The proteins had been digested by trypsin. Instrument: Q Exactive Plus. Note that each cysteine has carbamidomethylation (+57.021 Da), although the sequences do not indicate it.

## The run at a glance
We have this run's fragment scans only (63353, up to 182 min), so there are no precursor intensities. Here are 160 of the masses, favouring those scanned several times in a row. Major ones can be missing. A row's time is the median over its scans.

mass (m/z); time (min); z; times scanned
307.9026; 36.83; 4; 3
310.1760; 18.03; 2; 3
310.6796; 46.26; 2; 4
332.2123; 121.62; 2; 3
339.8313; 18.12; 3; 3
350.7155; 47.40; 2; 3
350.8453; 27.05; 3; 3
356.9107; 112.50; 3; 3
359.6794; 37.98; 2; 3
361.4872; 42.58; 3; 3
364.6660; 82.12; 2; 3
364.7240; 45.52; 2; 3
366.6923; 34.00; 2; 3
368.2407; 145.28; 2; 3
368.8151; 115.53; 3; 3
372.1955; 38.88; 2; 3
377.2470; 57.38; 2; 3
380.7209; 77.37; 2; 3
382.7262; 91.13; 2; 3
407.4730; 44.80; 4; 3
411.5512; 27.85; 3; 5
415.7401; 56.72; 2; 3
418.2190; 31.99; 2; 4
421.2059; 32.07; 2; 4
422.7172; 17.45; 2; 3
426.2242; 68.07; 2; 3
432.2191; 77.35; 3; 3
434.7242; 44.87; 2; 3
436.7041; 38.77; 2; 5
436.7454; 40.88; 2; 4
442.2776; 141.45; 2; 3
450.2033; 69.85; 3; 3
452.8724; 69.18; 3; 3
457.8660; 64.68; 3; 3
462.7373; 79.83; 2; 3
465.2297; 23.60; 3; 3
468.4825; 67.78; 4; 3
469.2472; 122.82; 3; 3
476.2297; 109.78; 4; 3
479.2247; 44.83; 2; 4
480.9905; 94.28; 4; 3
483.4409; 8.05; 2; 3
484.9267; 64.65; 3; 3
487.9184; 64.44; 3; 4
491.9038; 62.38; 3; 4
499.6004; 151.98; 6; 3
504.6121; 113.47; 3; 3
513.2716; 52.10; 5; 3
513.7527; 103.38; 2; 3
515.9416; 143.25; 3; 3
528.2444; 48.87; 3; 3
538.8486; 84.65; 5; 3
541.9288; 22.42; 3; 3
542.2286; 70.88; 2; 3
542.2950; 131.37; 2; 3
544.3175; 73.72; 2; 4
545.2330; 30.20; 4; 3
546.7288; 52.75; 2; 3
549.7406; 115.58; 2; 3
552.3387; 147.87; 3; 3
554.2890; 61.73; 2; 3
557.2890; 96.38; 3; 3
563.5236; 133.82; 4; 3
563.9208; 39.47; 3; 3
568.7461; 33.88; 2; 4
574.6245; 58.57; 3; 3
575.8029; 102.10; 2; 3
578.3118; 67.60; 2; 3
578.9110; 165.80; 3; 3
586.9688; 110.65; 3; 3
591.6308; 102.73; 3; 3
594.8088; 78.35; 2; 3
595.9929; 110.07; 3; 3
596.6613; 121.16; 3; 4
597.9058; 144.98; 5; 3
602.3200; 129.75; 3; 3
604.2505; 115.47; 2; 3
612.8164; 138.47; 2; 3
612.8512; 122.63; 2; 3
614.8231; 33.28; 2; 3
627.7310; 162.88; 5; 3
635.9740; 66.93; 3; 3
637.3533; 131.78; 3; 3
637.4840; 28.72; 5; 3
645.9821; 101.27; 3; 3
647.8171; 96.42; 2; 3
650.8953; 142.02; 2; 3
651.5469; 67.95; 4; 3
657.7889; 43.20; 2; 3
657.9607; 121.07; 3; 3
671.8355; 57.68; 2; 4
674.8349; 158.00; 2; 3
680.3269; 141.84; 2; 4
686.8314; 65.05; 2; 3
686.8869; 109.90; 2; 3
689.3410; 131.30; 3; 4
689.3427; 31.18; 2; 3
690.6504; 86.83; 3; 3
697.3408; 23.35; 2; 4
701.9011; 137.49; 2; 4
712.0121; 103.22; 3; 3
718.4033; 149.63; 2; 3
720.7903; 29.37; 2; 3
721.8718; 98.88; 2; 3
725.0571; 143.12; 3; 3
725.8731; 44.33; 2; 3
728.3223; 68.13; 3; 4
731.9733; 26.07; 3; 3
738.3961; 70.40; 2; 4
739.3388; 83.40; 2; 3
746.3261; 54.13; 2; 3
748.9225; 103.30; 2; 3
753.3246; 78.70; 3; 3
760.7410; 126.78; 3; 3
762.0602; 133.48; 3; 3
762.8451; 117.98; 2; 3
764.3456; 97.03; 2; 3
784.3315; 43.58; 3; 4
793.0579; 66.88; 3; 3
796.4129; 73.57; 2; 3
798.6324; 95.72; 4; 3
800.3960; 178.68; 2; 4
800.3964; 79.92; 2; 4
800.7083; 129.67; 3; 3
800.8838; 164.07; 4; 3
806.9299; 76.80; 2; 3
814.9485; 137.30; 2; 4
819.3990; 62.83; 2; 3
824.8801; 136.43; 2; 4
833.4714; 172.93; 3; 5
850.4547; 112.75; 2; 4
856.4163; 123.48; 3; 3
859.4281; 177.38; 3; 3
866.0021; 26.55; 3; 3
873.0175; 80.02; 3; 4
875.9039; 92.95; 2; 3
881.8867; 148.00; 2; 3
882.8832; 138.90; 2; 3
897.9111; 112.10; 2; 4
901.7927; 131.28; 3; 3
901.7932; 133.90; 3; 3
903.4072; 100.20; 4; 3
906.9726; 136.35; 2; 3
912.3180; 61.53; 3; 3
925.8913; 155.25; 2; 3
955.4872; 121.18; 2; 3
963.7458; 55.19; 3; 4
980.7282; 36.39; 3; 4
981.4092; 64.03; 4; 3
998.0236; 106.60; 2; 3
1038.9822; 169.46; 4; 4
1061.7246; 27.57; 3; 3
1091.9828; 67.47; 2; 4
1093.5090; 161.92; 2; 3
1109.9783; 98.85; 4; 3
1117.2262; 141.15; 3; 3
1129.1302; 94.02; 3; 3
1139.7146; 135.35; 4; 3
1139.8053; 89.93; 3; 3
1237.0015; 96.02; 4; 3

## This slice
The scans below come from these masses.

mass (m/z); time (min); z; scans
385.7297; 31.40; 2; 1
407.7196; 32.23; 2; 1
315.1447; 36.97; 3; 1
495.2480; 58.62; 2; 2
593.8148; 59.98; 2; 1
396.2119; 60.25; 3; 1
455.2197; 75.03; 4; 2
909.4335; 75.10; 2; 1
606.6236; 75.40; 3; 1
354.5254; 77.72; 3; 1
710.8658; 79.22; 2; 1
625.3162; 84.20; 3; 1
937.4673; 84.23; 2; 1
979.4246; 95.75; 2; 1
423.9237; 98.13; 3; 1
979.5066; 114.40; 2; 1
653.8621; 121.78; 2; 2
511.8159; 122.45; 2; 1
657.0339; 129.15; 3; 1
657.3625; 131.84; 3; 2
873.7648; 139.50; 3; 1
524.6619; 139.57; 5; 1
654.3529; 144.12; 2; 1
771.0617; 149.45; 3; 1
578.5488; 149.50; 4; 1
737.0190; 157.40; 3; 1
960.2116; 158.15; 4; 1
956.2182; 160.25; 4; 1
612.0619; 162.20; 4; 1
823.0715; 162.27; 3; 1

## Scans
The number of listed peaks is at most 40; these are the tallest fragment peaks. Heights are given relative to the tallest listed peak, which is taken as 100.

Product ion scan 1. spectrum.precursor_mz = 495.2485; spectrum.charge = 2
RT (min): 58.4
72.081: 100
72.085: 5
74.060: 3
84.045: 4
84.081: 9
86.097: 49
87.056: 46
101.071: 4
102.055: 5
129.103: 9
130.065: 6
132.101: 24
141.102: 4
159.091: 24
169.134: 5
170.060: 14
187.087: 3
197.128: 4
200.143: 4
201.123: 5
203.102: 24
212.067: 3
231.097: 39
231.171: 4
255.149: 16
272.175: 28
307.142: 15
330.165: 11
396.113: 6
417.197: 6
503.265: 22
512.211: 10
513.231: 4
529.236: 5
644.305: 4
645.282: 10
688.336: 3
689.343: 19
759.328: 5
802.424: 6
Peak identities: [(132.101, "y1 +L"), (231.171, "y2 +V"), (231.097, "b2 +TE"), (330.165, "b3 +V"), (417.197, "b4 +S"), (645.282, "b6 +NN"), (759.328, "b7 +N"), (513.231, "b5-H2O"), (74.060, "a1"), (203.102, "a2"), (72.081, "imm(V)"), (84.045, "imm(E-H2O)"), (86.097, "imm(L/I)"), (87.056, "imm(N)"), (102.055, "imm(E)")]
Top candidate: TEVSNNNVL (firm, 99%)

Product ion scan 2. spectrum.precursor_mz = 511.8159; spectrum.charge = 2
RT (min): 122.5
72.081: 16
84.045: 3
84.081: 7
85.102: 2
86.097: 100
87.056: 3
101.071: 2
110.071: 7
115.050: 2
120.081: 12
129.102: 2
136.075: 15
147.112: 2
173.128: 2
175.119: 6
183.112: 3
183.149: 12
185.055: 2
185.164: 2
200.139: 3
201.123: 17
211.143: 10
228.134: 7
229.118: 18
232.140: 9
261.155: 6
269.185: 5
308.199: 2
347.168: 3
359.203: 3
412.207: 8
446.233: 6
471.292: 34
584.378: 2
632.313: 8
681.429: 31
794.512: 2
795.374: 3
Peak identities: [(147.112, "y1 +K"), (261.155, "y3 +GG"), (471.292, "y5 +PL"), (584.378, "y6 +L"), (681.429, "y7 +P"), (794.512, "y8 +I"), (229.118, "b2 +ID"), (129.102, "y1-H2O"), (201.123, "a2"), (87.056, "int GG-CO"), (115.050, "int GG"), (183.149, "int IP-CO"), (211.143, "int IP"), (228.134, "int LGG"), (308.199, "int PLP"), (84.081, "imm(K-NH3)"), (86.097, "imm(L/I)")]
Top candidate: IDIPLPLGGK (firm, 99%)

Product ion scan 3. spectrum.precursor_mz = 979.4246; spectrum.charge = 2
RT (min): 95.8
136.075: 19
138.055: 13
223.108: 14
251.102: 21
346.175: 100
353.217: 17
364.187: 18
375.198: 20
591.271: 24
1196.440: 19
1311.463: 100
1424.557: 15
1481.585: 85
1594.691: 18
Peak identities: [(375.198, "y3 +NNK"), (591.271, "y5 +SE"), (1196.440, "y10"), (1311.463, "y11 +D"), (1424.557, "y12 +I"), (1481.585, "y13 +G"), (1594.691, "y14 +L"), (251.102, "b2 +YS"), (364.187, "b3 +I"), (346.175, "b3-H2O"), (223.108, "a2"), (136.075, "imm(Y)")]
Top candidate: YSILGIDDCSNESENNK (firm, 99%)

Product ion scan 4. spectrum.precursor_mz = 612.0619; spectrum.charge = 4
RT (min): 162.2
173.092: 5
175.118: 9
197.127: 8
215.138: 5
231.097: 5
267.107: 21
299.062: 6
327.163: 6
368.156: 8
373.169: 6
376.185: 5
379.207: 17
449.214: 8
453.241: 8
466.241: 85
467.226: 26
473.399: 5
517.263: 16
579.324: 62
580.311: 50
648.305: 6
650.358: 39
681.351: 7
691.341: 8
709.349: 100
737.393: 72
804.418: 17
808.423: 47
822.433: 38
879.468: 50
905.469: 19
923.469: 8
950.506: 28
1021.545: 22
Peak identities: [(175.118, "y1 +R"), (379.207, "y3 +FG"), (466.241, "y4 +S"), (579.324, "y5 +I"), (650.358, "y6 +A"), (737.393, "y7 +S"), (808.423, "y8 +A"), (879.468, "y9 +A"), (950.506, "y10 +A"), (1021.545, "y11 +A"), (267.107, "b2 +HE"), (368.156, "b3 +T"), (467.226, "b4 +V"), (580.311, "b5 +L"), (709.349, "b6 +E"), (822.433, "b7 +L"), (923.469, "b8 +T"), (449.214, "b4-H2O"), (691.341, "b6-H2O"), (804.418, "b7-H2O"), (905.469, "b8-H2O"), (453.241, "b8-H2O^2"), (681.351, "a6"), (197.127, "int LT-H2O"), (215.138, "int LT"), (231.097, "int ET"), (373.169, "int ESGV")]
Top candidate: HETVLELTESGVEAAAASAISFGR (firm, 99%)

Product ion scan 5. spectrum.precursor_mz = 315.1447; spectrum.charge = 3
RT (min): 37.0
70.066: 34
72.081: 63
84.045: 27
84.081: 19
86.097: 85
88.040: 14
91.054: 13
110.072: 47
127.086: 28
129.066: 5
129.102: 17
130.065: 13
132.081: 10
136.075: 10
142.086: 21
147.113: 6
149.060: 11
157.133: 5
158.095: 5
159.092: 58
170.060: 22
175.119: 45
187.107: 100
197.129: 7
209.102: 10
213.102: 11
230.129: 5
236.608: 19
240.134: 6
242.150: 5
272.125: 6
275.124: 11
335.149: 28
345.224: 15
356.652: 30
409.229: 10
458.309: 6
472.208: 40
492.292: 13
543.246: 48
Peak identities: [(175.119, "y1 +R"), (335.149, "y2 +C"), (472.208, "y3 +H"), (236.608, "y3^2"), (543.246, "y4 +A"), (272.125, "y4^2"), (158.095, "y1-NH3"), (356.652, "y5-NH3^2"), (88.040, "a1"), (187.107, "a2"), (209.102, "int AH"), (72.081, "imm(V)"), (110.072, "imm(H)"), (159.092, "imm(W)")]
Top candidate: DVWAHCR (firm, 99%)

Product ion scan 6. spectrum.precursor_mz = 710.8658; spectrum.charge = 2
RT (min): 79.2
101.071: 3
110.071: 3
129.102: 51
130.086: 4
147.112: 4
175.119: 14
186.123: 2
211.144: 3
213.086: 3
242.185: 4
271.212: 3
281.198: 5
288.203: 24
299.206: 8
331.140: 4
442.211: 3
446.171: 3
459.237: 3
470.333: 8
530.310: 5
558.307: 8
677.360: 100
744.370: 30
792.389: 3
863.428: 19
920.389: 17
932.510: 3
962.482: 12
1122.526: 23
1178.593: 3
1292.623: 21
Peak identities: [(175.119, "y1 +R"), (288.203, "y2 +I"), (677.360, "y5 +PYE"), (792.389, "y6 +D"), (863.428, "y7 +A"), (962.482, "y8 +V"), (1122.526, "y9 +C"), (1292.623, "y11 +GI"), (186.123, "b2 +KG"), (299.206, "b3 +I"), (459.237, "b4 +C"), (558.307, "b5 +V"), (744.370, "b7 +AD"), (281.198, "b3-H2O"), (442.211, "b4-NH3"), (271.212, "a3"), (530.310, "a5"), (213.086, "int DP"), (331.140, "int GIC"), (446.171, "int CVAD")]
Top candidate: KGICVADPYEIR (firm, 99%)

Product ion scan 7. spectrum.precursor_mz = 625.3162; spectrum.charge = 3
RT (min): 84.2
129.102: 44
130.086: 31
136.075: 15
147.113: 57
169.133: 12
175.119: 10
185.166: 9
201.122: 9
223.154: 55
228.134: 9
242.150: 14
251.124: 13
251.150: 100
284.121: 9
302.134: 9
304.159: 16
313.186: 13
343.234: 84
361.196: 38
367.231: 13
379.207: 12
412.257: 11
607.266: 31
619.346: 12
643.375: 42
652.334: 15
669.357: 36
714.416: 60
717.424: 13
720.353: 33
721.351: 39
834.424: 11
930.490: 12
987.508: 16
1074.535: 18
Peak identities: [(147.113, "y1 +K"), (343.234, "y3 +PV"), (643.375, "y6 +SNV"), (714.416, "y7 +A"), (930.490, "y9 +SE"), (987.508, "y10 +G"), (1074.535, "y11 +S"), (313.186, "b3 +QAL"), (412.257, "b4 +V"), (669.357, "b6 +QE"), (129.102, "y1-H2O"), (130.086, "y1-NH3"), (652.334, "b6-NH3"), (228.134, "int VQ")]
Top candidate: QALVQEMSGSEASNVPVK (firm, 99%)

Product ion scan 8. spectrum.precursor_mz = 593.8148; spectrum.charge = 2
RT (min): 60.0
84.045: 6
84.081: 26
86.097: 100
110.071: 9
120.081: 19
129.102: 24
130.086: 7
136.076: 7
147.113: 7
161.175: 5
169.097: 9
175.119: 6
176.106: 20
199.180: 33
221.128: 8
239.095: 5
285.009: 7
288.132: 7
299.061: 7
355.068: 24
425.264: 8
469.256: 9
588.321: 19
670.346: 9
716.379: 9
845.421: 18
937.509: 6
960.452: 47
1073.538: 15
Peak identities: [(175.119, "y1 +R"), (425.264, "y3 +HI"), (588.321, "y4 +Y"), (716.379, "y5 +Q"), (845.421, "y6 +E"), (960.452, "y7 +D"), (1073.538, "y8 +L"), (199.180, "a2"), (84.045, "imm(E-H2O)"), (86.097, "imm(L/I)"), (110.071, "imm(H)"), (136.076, "imm(Y)")]
Top candidate: ILDEQYHIR (firm, 99%)

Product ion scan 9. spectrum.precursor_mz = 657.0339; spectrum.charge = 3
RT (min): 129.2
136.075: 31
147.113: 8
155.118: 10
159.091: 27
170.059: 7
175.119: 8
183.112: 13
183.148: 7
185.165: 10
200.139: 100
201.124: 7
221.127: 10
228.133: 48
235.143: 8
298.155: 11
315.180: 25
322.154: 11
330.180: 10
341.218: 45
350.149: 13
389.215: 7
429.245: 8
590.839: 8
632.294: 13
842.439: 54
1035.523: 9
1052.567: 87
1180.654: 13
Peak identities: [(147.113, "y1 +K"), (389.215, "y4 +ANG"), (632.294, "y6 +NE"), (842.439, "y8 +PI"), (1052.567, "y10 +PL"), (1180.654, "y11 +K"), (590.839, "y11^2"), (228.133, "b2 +NL"), (341.218, "b3 +I"), (200.139, "a2"), (315.180, "int WK"), (322.154, "int YW-CO"), (350.149, "int YW"), (136.075, "imm(Y)"), (159.091, "imm(W)")]
Top candidate: NLIVYWKPLPINEANGK (firm, 99%)

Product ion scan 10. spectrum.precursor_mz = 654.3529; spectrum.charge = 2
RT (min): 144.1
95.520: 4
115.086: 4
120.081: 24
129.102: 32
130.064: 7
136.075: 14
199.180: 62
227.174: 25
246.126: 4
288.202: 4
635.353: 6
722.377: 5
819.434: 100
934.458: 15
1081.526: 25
Peak identities: [(635.353, "y5"), (722.377, "y6 +S"), (819.434, "y7 +P"), (934.458, "y8 +D"), (1081.526, "y9 +F"), (227.174, "b2 +LI"), (199.180, "a2"), (120.081, "imm(F)"), (136.075, "imm(Y)")]
Top candidate: LIFDPSSYLPR (firm, 99%)

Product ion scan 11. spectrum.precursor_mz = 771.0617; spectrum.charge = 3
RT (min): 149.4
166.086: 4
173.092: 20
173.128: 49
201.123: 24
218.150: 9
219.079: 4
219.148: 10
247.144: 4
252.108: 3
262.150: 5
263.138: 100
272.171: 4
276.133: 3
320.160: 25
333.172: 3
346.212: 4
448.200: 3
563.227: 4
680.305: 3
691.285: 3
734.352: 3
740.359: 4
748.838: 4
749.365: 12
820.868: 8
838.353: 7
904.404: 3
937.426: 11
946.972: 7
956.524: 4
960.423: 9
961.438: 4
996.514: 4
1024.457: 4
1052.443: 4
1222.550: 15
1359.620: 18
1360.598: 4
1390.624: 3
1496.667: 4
Peak identities: [(218.150, "y2 +AK"), (333.172, "y3 +D"), (448.200, "y4 +D"), (563.227, "y5 +D"), (691.285, "y6 +Q"), (838.353, "y7 +F"), (937.426, "y8 +V"), (1052.443, "y9 +D"), (1222.550, "y11 +GL"), (1359.620, "y12 +H"), (680.305, "y12^2"), (1496.667, "y13 +H"), (748.838, "y13^2"), (946.972, "y17^2"), (996.514, "y18^2 +V"), (173.092, "b2 +TA"), (320.160, "b3 +F"), (201.123, "y2-NH3"), (219.148, "int FV-CO"), (247.144, "int FV"), (276.133, "int FQ"), (346.212, "int FVV")]
Top candidate: TAFVVIALHHGLDVFQDDDAK (firm, 99%)

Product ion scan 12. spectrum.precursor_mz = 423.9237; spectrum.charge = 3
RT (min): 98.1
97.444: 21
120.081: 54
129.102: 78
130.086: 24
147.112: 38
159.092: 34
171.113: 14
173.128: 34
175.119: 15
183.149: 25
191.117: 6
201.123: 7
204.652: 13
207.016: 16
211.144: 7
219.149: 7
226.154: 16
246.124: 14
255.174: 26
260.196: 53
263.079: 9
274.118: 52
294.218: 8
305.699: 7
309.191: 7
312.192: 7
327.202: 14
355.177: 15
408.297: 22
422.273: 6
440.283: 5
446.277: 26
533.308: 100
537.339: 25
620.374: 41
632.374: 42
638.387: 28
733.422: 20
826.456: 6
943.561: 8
Peak identities: [(147.112, "y1 +K"), (260.196, "y2 +L"), (446.277, "y3 +W"), (533.308, "y4 +S"), (632.374, "y5 +V"), (733.422, "y6 +T"), (943.561, "y8 +PI"), (327.202, "b3 +TPK"), (537.339, "b5 +PI"), (638.387, "b6 +T"), (129.102, "y1-H2O"), (130.086, "y1-NH3"), (309.191, "b3-H2O"), (620.374, "b6-H2O"), (171.113, "a2"), (173.128, "int TV-CO"), (183.149, "int PI-CO"), (201.123, "int TV"), (211.144, "int PI"), (226.154, "int PK"), (246.124, "int SW-CO"), (274.118, "int SW"), (312.192, "int PIT"), (440.283, "int KPIT"), (159.092, "imm(W)")]
Top candidate: TPKPITVSWLK (firm, 99%)

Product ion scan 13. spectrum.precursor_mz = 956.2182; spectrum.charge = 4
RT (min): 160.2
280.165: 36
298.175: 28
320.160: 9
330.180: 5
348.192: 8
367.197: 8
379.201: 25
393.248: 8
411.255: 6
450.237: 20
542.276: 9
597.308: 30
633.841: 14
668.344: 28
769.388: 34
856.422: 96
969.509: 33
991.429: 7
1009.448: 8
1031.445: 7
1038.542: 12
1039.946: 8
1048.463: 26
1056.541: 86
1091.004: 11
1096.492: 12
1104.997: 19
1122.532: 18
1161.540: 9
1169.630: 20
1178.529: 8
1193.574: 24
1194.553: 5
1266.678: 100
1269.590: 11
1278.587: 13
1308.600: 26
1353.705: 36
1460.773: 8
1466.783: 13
Peak identities: [(379.201, "y3 +MTK"), (450.237, "y4 +A"), (597.308, "y5 +F"), (668.344, "y6 +A"), (769.388, "y7 +T"), (856.422, "y8 +S"), (969.509, "y9 +I"), (1056.541, "y10 +S"), (1169.630, "y11 +L"), (1266.678, "y12 +P"), (633.841, "y12^2"), (1353.705, "y13 +S"), (1466.783, "y14 +L"), (320.160, "b3 +FAT"), (1009.448, "b8"), (1122.532, "b9 +L"), (1193.574, "b10 +A"), (1308.600, "b11 +D"), (991.429, "b17^2"), (1048.463, "b18^2 +N"), (1104.997, "b19^2 +I"), (1178.529, "b20^2 +F"), (1278.587, "b22^2 +LS"), (1038.542, "y10-H2O"), (1039.946, "b18-NH3^2"), (1096.492, "b19-NH3^2"), (1269.590, "b22-H2O^2"), (280.165, "int LSP-H2O"), (298.175, "int LSP"), (330.180, "int SKN"), (348.192, "int FLS")]
Top candidate: FATNFYQHLADSKNDNDNIFLSPLSISTAFAMTK (firm, 99%)

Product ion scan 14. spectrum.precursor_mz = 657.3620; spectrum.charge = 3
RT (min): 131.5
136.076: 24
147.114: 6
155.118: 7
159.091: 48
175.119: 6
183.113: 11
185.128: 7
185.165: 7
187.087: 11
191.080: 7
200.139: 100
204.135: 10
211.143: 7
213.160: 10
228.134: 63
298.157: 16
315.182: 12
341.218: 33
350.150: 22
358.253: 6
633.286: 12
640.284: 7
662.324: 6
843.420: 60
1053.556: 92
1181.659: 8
Relative to scan 9, the neutral mass is about 0.98 Da heavier. The peaks in common include scan 9's b2, b3 and y1. Moved by the same mass: that scan's y6 to 633.286, y8 to 843.420, y10 to 1053.556, y11 to 1181.659.
Peak identities: [(147.114, "y1 +K"), (204.135, "y2 +G"), (633.286, "y6"), (843.420, "y8 +PI"), (1053.556, "y10 +PL"), (1181.659, "y11 +K"), (228.134, "b2 +NL"), (341.218, "b3 +I"), (187.087, "y4-NH3^2"), (200.139, "a2"), (185.165, "int IV-CO"), (211.143, "int PL"), (213.160, "int IV"), (315.182, "int WK"), (350.150, "int YW"), (136.076, "imm(Y)"), (159.091, "imm(W)")]
Top candidate: NLIVYWKPLPINEAN(+0.98)GK (fair, 80%) or NLIVYWKPLPIN(+0.98)EANGK (speculative, 15%)

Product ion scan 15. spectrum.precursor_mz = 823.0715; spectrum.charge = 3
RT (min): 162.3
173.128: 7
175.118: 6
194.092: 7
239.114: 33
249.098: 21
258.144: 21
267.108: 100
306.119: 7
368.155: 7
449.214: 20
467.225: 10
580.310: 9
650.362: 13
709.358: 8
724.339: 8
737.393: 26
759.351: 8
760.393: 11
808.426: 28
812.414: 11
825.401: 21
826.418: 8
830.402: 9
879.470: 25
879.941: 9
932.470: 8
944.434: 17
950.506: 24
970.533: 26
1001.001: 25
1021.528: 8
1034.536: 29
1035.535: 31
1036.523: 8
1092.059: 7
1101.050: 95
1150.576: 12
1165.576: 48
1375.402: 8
Relative to scan 4, the neutral mass is about 21.97 Da heavier. Recurring here: that scan's b6, y1, y6, y7, y8, y9, y10 and y11.
Peak identities: [(175.118, "y1 +R"), (650.362, "y6"), (737.393, "y7 +S"), (808.426, "y8 +A"), (879.470, "y9 +A"), (950.506, "y10 +A"), (1021.528, "y11 +A"), (1150.576, "y12 +E"), (879.941, "y18^2"), (1001.001, "y20^2 +LE"), (1101.050, "y22^2 +TV"), (1165.576, "y23^2 +E"), (267.108, "b2 +HE"), (368.155, "b3 +T"), (467.225, "b4 +V"), (580.310, "b5 +L"), (709.358, "b6 +E"), (759.351, "b14^2"), (830.402, "b16^2 +AA"), (1092.059, "y22-H2O^2"), (249.098, "b2-H2O"), (449.214, "b4-H2O"), (239.114, "a2")]
Top candidate: HETVLELTESGVEAAAASAISFGR, carrying a sodium ion in place of a proton (+21.982 Da) at an undetermined site (good, 90%)

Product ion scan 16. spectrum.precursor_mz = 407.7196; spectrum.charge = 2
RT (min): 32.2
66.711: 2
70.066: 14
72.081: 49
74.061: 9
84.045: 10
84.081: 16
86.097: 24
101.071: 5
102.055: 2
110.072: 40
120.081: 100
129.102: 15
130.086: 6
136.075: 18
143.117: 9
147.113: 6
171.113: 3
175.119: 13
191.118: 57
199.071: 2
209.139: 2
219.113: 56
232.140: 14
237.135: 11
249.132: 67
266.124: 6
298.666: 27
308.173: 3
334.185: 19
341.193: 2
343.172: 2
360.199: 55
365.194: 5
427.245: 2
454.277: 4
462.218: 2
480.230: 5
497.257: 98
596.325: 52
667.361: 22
Peak identities: [(175.119, "y1 +R"), (232.140, "y2 +G"), (360.199, "y3 +Q"), (497.257, "y4 +H"), (249.132, "y4^2"), (596.325, "y5 +V"), (298.666, "y5^2"), (667.361, "y6 +A"), (334.185, "y6^2"), (219.113, "b2 +FA"), (343.172, "y3-NH3"), (480.230, "y4-NH3"), (191.118, "a2"), (143.117, "int AV-CO"), (171.113, "int AV"), (209.139, "int VH-CO"), (237.135, "int VH"), (266.124, "int HQ"), (308.173, "int AVH"), (365.194, "int VHQ"), (72.081, "imm(V)"), (84.045, "imm(Q-NH3)"), (101.071, "imm(Q)"), (110.072, "imm(H)"), (120.081, "imm(F)")]
Top candidate: FAVHQGR (firm, 99%)

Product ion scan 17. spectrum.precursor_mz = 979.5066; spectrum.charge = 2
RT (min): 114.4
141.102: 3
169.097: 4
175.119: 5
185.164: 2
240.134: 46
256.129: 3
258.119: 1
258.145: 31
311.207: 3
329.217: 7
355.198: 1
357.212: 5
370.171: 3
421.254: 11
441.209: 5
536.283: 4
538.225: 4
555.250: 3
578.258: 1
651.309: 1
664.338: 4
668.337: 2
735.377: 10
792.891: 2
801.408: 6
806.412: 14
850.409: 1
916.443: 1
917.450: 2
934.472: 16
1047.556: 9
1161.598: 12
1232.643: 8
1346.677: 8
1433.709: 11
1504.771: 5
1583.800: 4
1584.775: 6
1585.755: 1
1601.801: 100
Peak identities: [(175.119, "y1 +R"), (421.254, "y3 +FV"), (536.283, "y4 +D"), (664.338, "y5 +Q"), (735.377, "y6 +A"), (806.412, "y7 +A"), (934.472, "y8 +Q"), (1047.556, "y9 +L"), (1161.598, "y10 +N"), (1232.643, "y11 +A"), (1346.677, "y12 +N"), (1433.709, "y13 +S"), (1601.801, "y15 +PA"), (801.408, "y15^2"), (258.145, "b3 +GSL"), (357.212, "b4 +V"), (917.450, "y8-NH3"), (1583.800, "y15-H2O"), (1584.775, "y15-NH3"), (792.891, "y15-NH3^2"), (240.134, "b3-H2O"), (329.217, "a4"), (141.102, "int PA-CO"), (169.097, "int PA"), (256.129, "int PAS"), (355.198, "int VPAS"), (370.171, "int PASN"), (441.209, "int PASNA"), (555.250, "int PASNAN")]
Top candidate: GSLVPASNANLQAAQDFVR (firm, 99%)

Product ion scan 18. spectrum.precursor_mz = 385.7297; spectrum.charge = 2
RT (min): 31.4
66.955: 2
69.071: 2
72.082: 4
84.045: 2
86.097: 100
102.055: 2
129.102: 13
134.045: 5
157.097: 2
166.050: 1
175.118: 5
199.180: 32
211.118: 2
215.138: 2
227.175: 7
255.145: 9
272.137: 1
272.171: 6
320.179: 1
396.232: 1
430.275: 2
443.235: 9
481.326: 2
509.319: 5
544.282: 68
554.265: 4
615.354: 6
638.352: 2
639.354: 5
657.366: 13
Peak identities: [(175.118, "y1 +R"), (272.171, "y2 +P"), (443.235, "y4 +GN"), (544.282, "y5 +T"), (657.366, "y6 +L"), (227.175, "b2 +IL"), (255.145, "y2-NH3"), (639.354, "y6-H2O"), (320.179, "y6-H2O^2"), (199.180, "a2"), (215.138, "int LT"), (86.097, "imm(L/I)")]
Top candidate: ILTGNPR (firm, 99%)

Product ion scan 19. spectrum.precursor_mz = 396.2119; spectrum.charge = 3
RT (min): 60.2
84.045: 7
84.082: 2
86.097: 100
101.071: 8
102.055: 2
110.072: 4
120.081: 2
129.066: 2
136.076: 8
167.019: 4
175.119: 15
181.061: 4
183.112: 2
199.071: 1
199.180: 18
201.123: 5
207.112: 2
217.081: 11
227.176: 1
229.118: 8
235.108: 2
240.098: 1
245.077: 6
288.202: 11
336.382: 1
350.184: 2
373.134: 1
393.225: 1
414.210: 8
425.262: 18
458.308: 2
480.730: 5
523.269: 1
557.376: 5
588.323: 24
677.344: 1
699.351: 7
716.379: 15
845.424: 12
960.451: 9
The same neutral mass as scan 8, at another charge and at about the same time. Shared peaks include scan 8's y1, y3, y4, y5, y6 and y7.
Peak identities: [(175.119, "y1 +R"), (288.202, "y2 +I"), (425.262, "y3 +H"), (588.323, "y4 +Y"), (716.379, "y5 +Q"), (845.424, "y6 +E"), (960.451, "y7 +D"), (480.730, "y7^2"), (227.176, "b2 +IL"), (699.351, "y5-NH3"), (350.184, "y5-NH3^2"), (414.210, "y6-H2O^2"), (199.180, "a2"), (201.123, "int LD-CO"), (217.081, "int DE-CO"), (229.118, "int LD"), (245.077, "int DE"), (373.134, "int DEQ"), (84.045, "imm(E-H2O)"), (86.097, "imm(L/I)"), (101.071, "imm(Q)"), (102.055, "imm(E)"), (110.072, "imm(H)"), (136.076, "imm(Y)")]
Top candidate: ILDEQYHIR (firm, 99%)

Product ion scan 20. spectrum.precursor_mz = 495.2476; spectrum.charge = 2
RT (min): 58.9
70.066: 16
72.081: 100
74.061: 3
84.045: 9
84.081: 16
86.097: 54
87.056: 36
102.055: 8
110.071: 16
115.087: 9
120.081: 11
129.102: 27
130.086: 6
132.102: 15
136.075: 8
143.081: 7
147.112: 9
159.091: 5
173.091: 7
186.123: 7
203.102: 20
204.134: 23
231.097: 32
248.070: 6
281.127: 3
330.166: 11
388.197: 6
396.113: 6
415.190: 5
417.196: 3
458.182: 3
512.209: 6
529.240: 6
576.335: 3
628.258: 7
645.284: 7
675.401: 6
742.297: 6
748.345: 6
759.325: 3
Same precursor as scan 1. The peaks in common include that scan's b2, b3, b4, b6, b7 and y1.
Peak identities: [(132.102, "y1 +L"), (231.097, "b2 +TE"), (330.166, "b3 +V"), (417.196, "b4 +S"), (645.284, "b6 +NN"), (759.325, "b7 +N"), (628.258, "b6-NH3"), (742.297, "b7-NH3"), (74.061, "a1"), (203.102, "a2"), (72.081, "imm(V)"), (84.045, "imm(E-H2O)"), (86.097, "imm(L/I)"), (87.056, "imm(N)"), (102.055, "imm(E)")]
Top candidate: TEVSNNNVL (firm, 99%)

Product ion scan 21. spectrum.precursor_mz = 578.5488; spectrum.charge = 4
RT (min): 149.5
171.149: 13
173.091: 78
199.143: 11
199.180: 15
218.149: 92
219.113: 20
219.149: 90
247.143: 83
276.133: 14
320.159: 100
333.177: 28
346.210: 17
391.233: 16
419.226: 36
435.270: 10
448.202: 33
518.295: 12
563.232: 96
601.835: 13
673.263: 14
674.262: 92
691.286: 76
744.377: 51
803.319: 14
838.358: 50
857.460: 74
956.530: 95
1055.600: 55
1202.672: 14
Same neutral mass as scan 11, at another charge and at about the same time. Recurring here: that scan's b2, b3, y2, y3, y4, y5, y6 and y7.
Peak identities: [(218.149, "y2 +AK"), (333.177, "y3 +D"), (448.202, "y4 +D"), (563.232, "y5 +D"), (691.286, "y6 +Q"), (838.358, "y7 +F"), (173.091, "b2 +TA"), (320.159, "b3 +F"), (419.226, "b4 +V"), (518.295, "b5 +V"), (674.262, "y6-NH3"), (391.233, "a4"), (171.149, "int VV-CO"), (199.143, "int VV"), (219.113, "int AF"), (219.149, "int FV-CO"), (247.143, "int FV"), (276.133, "int FQ"), (346.210, "int FVV"), (435.270, "int IALH")]
Top candidate: TAFVVIALHHGLDVFQDDDAK (firm, 99%)

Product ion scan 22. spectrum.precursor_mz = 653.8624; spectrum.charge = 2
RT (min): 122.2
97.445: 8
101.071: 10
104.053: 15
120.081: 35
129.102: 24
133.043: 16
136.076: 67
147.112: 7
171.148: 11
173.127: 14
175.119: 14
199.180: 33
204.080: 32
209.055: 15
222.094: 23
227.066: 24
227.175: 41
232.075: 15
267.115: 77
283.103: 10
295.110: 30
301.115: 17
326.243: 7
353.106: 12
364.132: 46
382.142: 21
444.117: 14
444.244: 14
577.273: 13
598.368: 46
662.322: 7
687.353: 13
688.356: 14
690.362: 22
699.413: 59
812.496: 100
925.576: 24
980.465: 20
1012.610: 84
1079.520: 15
Peak identities: [(175.119, "y1 +R"), (598.368, "y5"), (699.413, "y6 +T"), (812.496, "y7 +I"), (925.576, "y8 +I"), (1012.610, "y9 +S"), (295.110, "b2 +MY"), (382.142, "b3 +S"), (364.132, "b3-H2O"), (267.115, "a2"), (199.180, "int II-CO"), (227.175, "int II"), (104.053, "imm(M)"), (136.076, "imm(Y)")]
Top candidate: MYSIITPNVLR (firm, 99%)

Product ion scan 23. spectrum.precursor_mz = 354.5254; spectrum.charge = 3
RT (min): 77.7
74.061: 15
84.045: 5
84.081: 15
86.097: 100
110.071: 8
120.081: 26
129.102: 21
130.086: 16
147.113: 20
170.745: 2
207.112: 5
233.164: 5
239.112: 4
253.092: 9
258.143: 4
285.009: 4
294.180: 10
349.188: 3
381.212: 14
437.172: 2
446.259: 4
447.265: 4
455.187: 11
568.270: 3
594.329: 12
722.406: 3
Peak identities: [(147.113, "y1 +K"), (74.061, "y1^2"), (294.180, "y2 +F"), (381.212, "y3 +S"), (722.406, "y6 +DLL"), (455.187, "b4"), (568.270, "b5 +L"), (129.102, "y1-H2O"), (130.086, "y1-NH3"), (437.172, "b4-H2O"), (239.112, "int TH"), (253.092, "int HD"), (84.081, "imm(K-NH3)"), (86.097, "imm(L/I)"), (110.071, "imm(H)"), (120.081, "imm(F)")]
Top candidate: TTHDLLSFK (firm, 99%)

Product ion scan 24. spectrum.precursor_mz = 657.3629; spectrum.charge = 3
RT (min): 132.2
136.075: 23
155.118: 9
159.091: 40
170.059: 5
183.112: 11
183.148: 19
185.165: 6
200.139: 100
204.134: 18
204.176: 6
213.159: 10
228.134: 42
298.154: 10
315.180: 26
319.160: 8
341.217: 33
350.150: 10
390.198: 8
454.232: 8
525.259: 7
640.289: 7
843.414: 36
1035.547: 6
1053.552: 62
Relative to scan 9, this peptide measures about 0.99 Da heavier. Shared peaks include scan 9's b2 and b3. Moved by the same mass: scan 9's y4 to 390.198, y8 to 843.414, y10 to 1053.552.
Peak identities: [(204.134, "y2 +GK"), (319.160, "y3 +N(+0.98)"), (390.198, "y4 +A"), (843.414, "y8"), (1053.552, "y10 +PL"), (228.134, "b2 +NL"), (341.217, "b3 +I"), (1035.547, "y10-H2O"), (200.139, "a2"), (185.165, "int IV-CO"), (213.159, "int IV"), (315.180, "int WK"), (350.150, "int YW"), (454.232, "int PINE"), (640.289, "int PINEAN(+0.98)"), (136.075, "imm(Y)"), (159.091, "imm(W)")]
Top candidate: NLIVYWKPLPINEAN(+0.98)GK (good, 90%)

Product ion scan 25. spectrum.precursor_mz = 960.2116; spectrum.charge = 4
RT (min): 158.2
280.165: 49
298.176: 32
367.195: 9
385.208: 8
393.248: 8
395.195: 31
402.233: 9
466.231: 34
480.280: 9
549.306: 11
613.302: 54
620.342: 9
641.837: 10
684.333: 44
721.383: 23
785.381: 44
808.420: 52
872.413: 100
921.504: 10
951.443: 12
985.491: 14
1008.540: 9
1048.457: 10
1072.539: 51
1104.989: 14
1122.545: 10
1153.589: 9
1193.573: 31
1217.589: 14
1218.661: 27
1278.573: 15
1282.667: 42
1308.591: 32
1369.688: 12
Relative to scan 13, the neutral mass is about 15.97 Da heavier. Recurring here: scan 13's b9, b10, b11, b18^2, b19^2 and b22^2. Moved by the same mass, divided by the ion's charge: that scan's y6 to 684.333, y8 to 872.413, y9 to 985.491, y12 to 1282.667, y12^2 to 641.837.
Peak identities: [(395.195, "y3 +M(+15.99)TK"), (466.231, "y4 +A"), (613.302, "y5 +F"), (684.333, "y6 +A"), (785.381, "y7 +T"), (872.413, "y8 +S"), (985.491, "y9 +I"), (1072.539, "y10 +S"), (1282.667, "y12 +PL"), (641.837, "y12^2"), (1369.688, "y13 +S"), (1122.545, "b9"), (1193.573, "b10 +A"), (1308.591, "b11 +D"), (1048.457, "b18^2"), (1104.989, "b19^2 +I"), (1278.573, "b22^2 +FLS"), (402.233, "y4-CH4SO"), (620.342, "y6-CH4SO"), (721.383, "y7-CH4SO"), (808.420, "y8-CH4SO"), (921.504, "y9-CH4SO"), (1218.661, "y12-CH4SO"), (280.165, "int LSP-H2O"), (298.176, "int LSP"), (385.208, "int SPLS")]
Top candidate: FATNFYQHLADSKNDNDNIFLSPLSISTAFAM(+15.99)TK (good, 90%)

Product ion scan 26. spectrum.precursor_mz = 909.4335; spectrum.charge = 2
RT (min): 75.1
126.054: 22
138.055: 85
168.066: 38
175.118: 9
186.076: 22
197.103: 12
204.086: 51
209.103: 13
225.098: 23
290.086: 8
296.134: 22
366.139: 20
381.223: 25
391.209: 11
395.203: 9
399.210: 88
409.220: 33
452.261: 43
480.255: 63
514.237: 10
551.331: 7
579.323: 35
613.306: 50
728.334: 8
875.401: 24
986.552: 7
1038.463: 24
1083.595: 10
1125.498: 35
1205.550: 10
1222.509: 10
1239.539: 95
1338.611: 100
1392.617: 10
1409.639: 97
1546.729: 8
Peak identities: [(175.118, "y1 +R"), (399.210, "y3 +HS"), (514.237, "y4 +D"), (613.306, "y5 +V"), (728.334, "y6 +D"), (875.401, "y7 +F"), (1038.463, "y8 +Y"), (1125.498, "y9 +S"), (1239.539, "y10 +N"), (1338.611, "y11 +V"), (1409.639, "y12 +A"), (409.220, "b4"), (480.255, "b5 +A"), (579.323, "b6 +V"), (1205.550, "b11"), (1222.509, "y10-NH3"), (1392.617, "y12-NH3"), (391.209, "b4-H2O"), (381.223, "a4"), (452.261, "a5"), (551.331, "a6"), (197.103, "int SH-CO"), (209.103, "int HA"), (225.098, "int SH"), (296.134, "int SHA"), (395.203, "int SHAV")]
Top candidate: ALSHAVNSYFDVDHSR (firm, 99%)

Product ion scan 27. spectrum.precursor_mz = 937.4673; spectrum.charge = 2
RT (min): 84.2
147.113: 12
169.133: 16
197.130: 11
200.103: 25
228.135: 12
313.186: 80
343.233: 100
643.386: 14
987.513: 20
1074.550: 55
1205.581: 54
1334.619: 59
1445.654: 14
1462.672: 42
The same neutral mass as scan 7, in a different charge state and at about the same time. The peaks in common include that scan's b3, y1, y3, y6, y10 and y11.
Peak identities: [(147.113, "y1 +K"), (343.233, "y3 +PV"), (643.386, "y6 +SNV"), (987.513, "y10"), (1074.550, "y11 +S"), (1205.581, "y12 +M"), (1334.619, "y13 +E"), (1462.672, "y14 +Q"), (200.103, "b2 +QA"), (313.186, "b3 +L"), (1445.654, "y14-NH3"), (169.133, "int VP-CO"), (197.130, "int VP"), (228.135, "int VQ")]
Top candidate: QALVQEMSGSEASNVPVK (firm, 99%)

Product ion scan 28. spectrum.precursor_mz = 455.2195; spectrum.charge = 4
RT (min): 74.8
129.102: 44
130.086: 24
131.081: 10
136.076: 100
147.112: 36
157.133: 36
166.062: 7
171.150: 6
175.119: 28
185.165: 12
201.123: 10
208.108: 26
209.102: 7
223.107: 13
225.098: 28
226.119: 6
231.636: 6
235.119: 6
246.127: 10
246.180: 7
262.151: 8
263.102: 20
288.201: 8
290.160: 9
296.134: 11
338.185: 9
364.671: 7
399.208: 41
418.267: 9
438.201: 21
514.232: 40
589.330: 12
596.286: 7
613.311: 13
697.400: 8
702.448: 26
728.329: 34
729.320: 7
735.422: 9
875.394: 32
Same neutral mass as scan 26, at another charge and at about the same time. Recurring here: scan 26's y1, y3, y4, y5, y6 and y7.
Peak identities: [(175.119, "y1 +R"), (262.151, "y2 +S"), (399.208, "y3 +H"), (514.232, "y4 +D"), (613.311, "y5 +V"), (728.329, "y6 +D"), (364.671, "y6^2"), (875.394, "y7 +F"), (438.201, "y7^2"), (596.286, "y5-NH3"), (338.185, "b7-H2O^2"), (157.133, "a2"), (201.123, "int LS"), (209.102, "int HA"), (225.098, "int SH"), (263.102, "int FD"), (296.134, "int SHA"), (136.076, "imm(Y)")]
Top candidate: ALSHAVNSYFDVDHSR (good, 90%)

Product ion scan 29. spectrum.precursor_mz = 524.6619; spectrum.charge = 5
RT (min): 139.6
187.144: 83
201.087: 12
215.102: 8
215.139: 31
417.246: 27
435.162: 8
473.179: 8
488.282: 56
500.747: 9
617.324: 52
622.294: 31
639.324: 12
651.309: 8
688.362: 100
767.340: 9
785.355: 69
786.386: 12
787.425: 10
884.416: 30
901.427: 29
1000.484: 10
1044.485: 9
Peak identities: [(639.324, "y5"), (786.386, "y6 +F"), (901.427, "y7 +D"), (1000.484, "y8 +V"), (500.747, "y8^2"), (215.139, "b2 +TI"), (622.294, "y5-NH3"), (884.416, "y7-NH3"), (187.144, "a2")]
Top candidate: TILDDLRTDDQFSVVDFNHNVR (tentative, 60%) or something unlisted (tentative, 40%)

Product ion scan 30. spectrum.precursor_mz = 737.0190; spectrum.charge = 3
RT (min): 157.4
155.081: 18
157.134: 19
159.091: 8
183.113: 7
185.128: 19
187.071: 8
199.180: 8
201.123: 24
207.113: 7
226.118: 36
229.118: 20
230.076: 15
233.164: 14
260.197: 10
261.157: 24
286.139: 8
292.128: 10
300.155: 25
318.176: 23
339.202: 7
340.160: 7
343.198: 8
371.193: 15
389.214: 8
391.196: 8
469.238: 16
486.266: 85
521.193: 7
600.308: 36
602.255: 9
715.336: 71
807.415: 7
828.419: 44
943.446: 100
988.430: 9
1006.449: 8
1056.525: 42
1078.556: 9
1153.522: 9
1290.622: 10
Peak identities: [(261.157, "y2 +NK"), (318.176, "y3 +G"), (389.214, "y4 +A"), (486.266, "y5 +P"), (600.308, "y6 +N"), (715.336, "y7 +D"), (828.419, "y8 +L"), (943.446, "y9 +D"), (1056.525, "y10 +L"), (1290.622, "y12 +SF"), (230.076, "b3 +GGD"), (521.193, "b6 +SGF"), (1006.449, "b11"), (1153.522, "b12 +F"), (469.238, "y5-NH3"), (602.255, "b7-H2O"), (988.430, "b11-H2O"), (183.113, "int LS-H2O"), (187.071, "int AD"), (201.123, "int LS"), (226.118, "int PAG"), (229.118, "int DL"), (286.139, "int VAD"), (292.128, "int SGF"), (300.155, "int ADL"), (340.160, "int NPAG"), (391.196, "int SGFV")]
Top candidate: GGDSGFVADLSFLDLDNPAGNK (firm, 99%)

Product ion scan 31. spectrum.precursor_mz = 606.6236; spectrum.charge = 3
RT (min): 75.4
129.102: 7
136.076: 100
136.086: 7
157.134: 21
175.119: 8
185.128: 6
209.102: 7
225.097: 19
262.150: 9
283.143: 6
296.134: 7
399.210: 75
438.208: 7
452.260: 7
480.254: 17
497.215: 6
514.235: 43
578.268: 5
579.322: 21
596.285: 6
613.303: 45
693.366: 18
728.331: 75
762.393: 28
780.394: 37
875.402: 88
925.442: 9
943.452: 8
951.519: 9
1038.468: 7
The same neutral mass as scan 28, at another charge. The peaks in common include that scan's y1, y2, y3, y4, y5, y6, y7 and y7^2.
Peak identities: [(175.119, "y1 +R"), (262.150, "y2 +S"), (399.210, "y3 +H"), (514.235, "y4 +D"), (613.303, "y5 +V"), (728.331, "y6 +D"), (875.402, "y7 +F"), (438.208, "y7^2"), (1038.468, "y8 +Y"), (185.128, "b2 +AL"), (480.254, "b5 +SHA"), (579.322, "b6 +V"), (693.366, "b7 +N"), (780.394, "b8 +S"), (943.452, "b9 +Y"), (497.215, "y4-NH3"), (596.285, "y5-NH3"), (762.393, "b8-H2O"), (925.442, "b9-H2O"), (157.134, "a2"), (452.260, "a5"), (209.102, "int HA"), (225.097, "int SH"), (296.134, "int SHA"), (136.076, "imm(Y)")]
Top candidate: ALSHAVNSYFDVDHSR (firm, 99%)

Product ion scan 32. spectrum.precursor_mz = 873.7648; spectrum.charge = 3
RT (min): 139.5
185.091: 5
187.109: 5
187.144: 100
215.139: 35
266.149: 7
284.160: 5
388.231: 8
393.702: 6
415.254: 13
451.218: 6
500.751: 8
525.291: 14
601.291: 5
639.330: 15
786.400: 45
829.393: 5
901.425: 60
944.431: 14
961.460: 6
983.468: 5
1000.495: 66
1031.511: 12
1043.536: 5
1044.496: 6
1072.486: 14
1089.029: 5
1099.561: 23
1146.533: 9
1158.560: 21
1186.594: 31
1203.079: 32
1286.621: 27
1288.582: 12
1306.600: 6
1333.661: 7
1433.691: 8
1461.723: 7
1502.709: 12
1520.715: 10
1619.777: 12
Peak identities: [(388.231, "y3 +NVR"), (525.291, "y4 +H"), (639.330, "y5 +N"), (786.400, "y6 +F"), (393.702, "y6^2"), (901.425, "y7 +D"), (451.218, "y7^2"), (1000.495, "y8 +V"), (500.751, "y8^2"), (1099.561, "y9 +V"), (1186.594, "y10 +S"), (1333.661, "y11 +F"), (1461.723, "y12 +Q"), (1031.511, "y17^2"), (1089.029, "y18^2 +D"), (1146.533, "y19^2 +D"), (1203.079, "y20^2 +L"), (215.139, "b2 +TI"), (1043.536, "b9"), (1158.560, "b10 +D"), (1286.621, "b11 +Q"), (1433.691, "b12 +F"), (1520.715, "b13 +S"), (1619.777, "b14 +V"), (983.468, "y8-NH3"), (1502.709, "b13-H2O"), (187.144, "a2"), (187.109, "int SV")]
Top candidate: TILDDLRTDDQFSVVDFNHNVR (firm, 99%)

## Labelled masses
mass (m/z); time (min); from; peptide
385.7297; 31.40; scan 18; ILTGNPR
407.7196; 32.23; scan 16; FAVHQGR
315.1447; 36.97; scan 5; DVWAHCR
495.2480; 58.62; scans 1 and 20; TEVSNNNVL
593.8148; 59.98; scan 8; ILDEQYHIR
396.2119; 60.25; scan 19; ILDEQYHIR
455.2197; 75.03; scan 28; ALSHAVNSYFDVDHSR
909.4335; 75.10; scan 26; ALSHAVNSYFDVDHSR
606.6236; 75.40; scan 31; ALSHAVNSYFDVDHSR
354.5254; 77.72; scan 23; TTHDLLSFK
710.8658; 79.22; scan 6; KGICVADPYEIR
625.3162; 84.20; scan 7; QALVQEMSGSEASNVPVK
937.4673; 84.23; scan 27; QALVQEMSGSEASNVPVK
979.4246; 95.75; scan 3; YSILGIDDCSNESENNK
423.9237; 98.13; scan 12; TPKPITVSWLK
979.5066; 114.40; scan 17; GSLVPASNANLQAAQDFVR
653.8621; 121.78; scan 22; MYSIITPNVLR
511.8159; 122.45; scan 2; IDIPLPLGGK
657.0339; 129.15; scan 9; NLIVYWKPLPINEANGK
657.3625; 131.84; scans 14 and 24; NLIVYWKPLPINEAN(+0.98)GK
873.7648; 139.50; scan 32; TILDDLRTDDQFSVVDFNHNVR
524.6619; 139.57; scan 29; TILDDLRTDDQFSVVDFNHNVR (uncertain)
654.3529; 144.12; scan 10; LIFDPSSYLPR
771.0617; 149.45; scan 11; TAFVVIALHHGLDVFQDDDAK
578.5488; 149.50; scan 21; TAFVVIALHHGLDVFQDDDAK
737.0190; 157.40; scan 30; GGDSGFVADLSFLDLDNPAGNK
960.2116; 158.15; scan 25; FATNFYQHLADSKNDNDNIFLSPLSISTAFAM(+15.99)TK
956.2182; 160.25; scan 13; FATNFYQHLADSKNDNDNIFLSPLSISTAFAMTK
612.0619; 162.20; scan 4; HETVLELTESGVEAAAASAISFGR
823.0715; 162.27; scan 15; HETVLELTESGVEAAAASAISFGR with a sodium ion in place of a proton (+21.982 Da); the site is not settled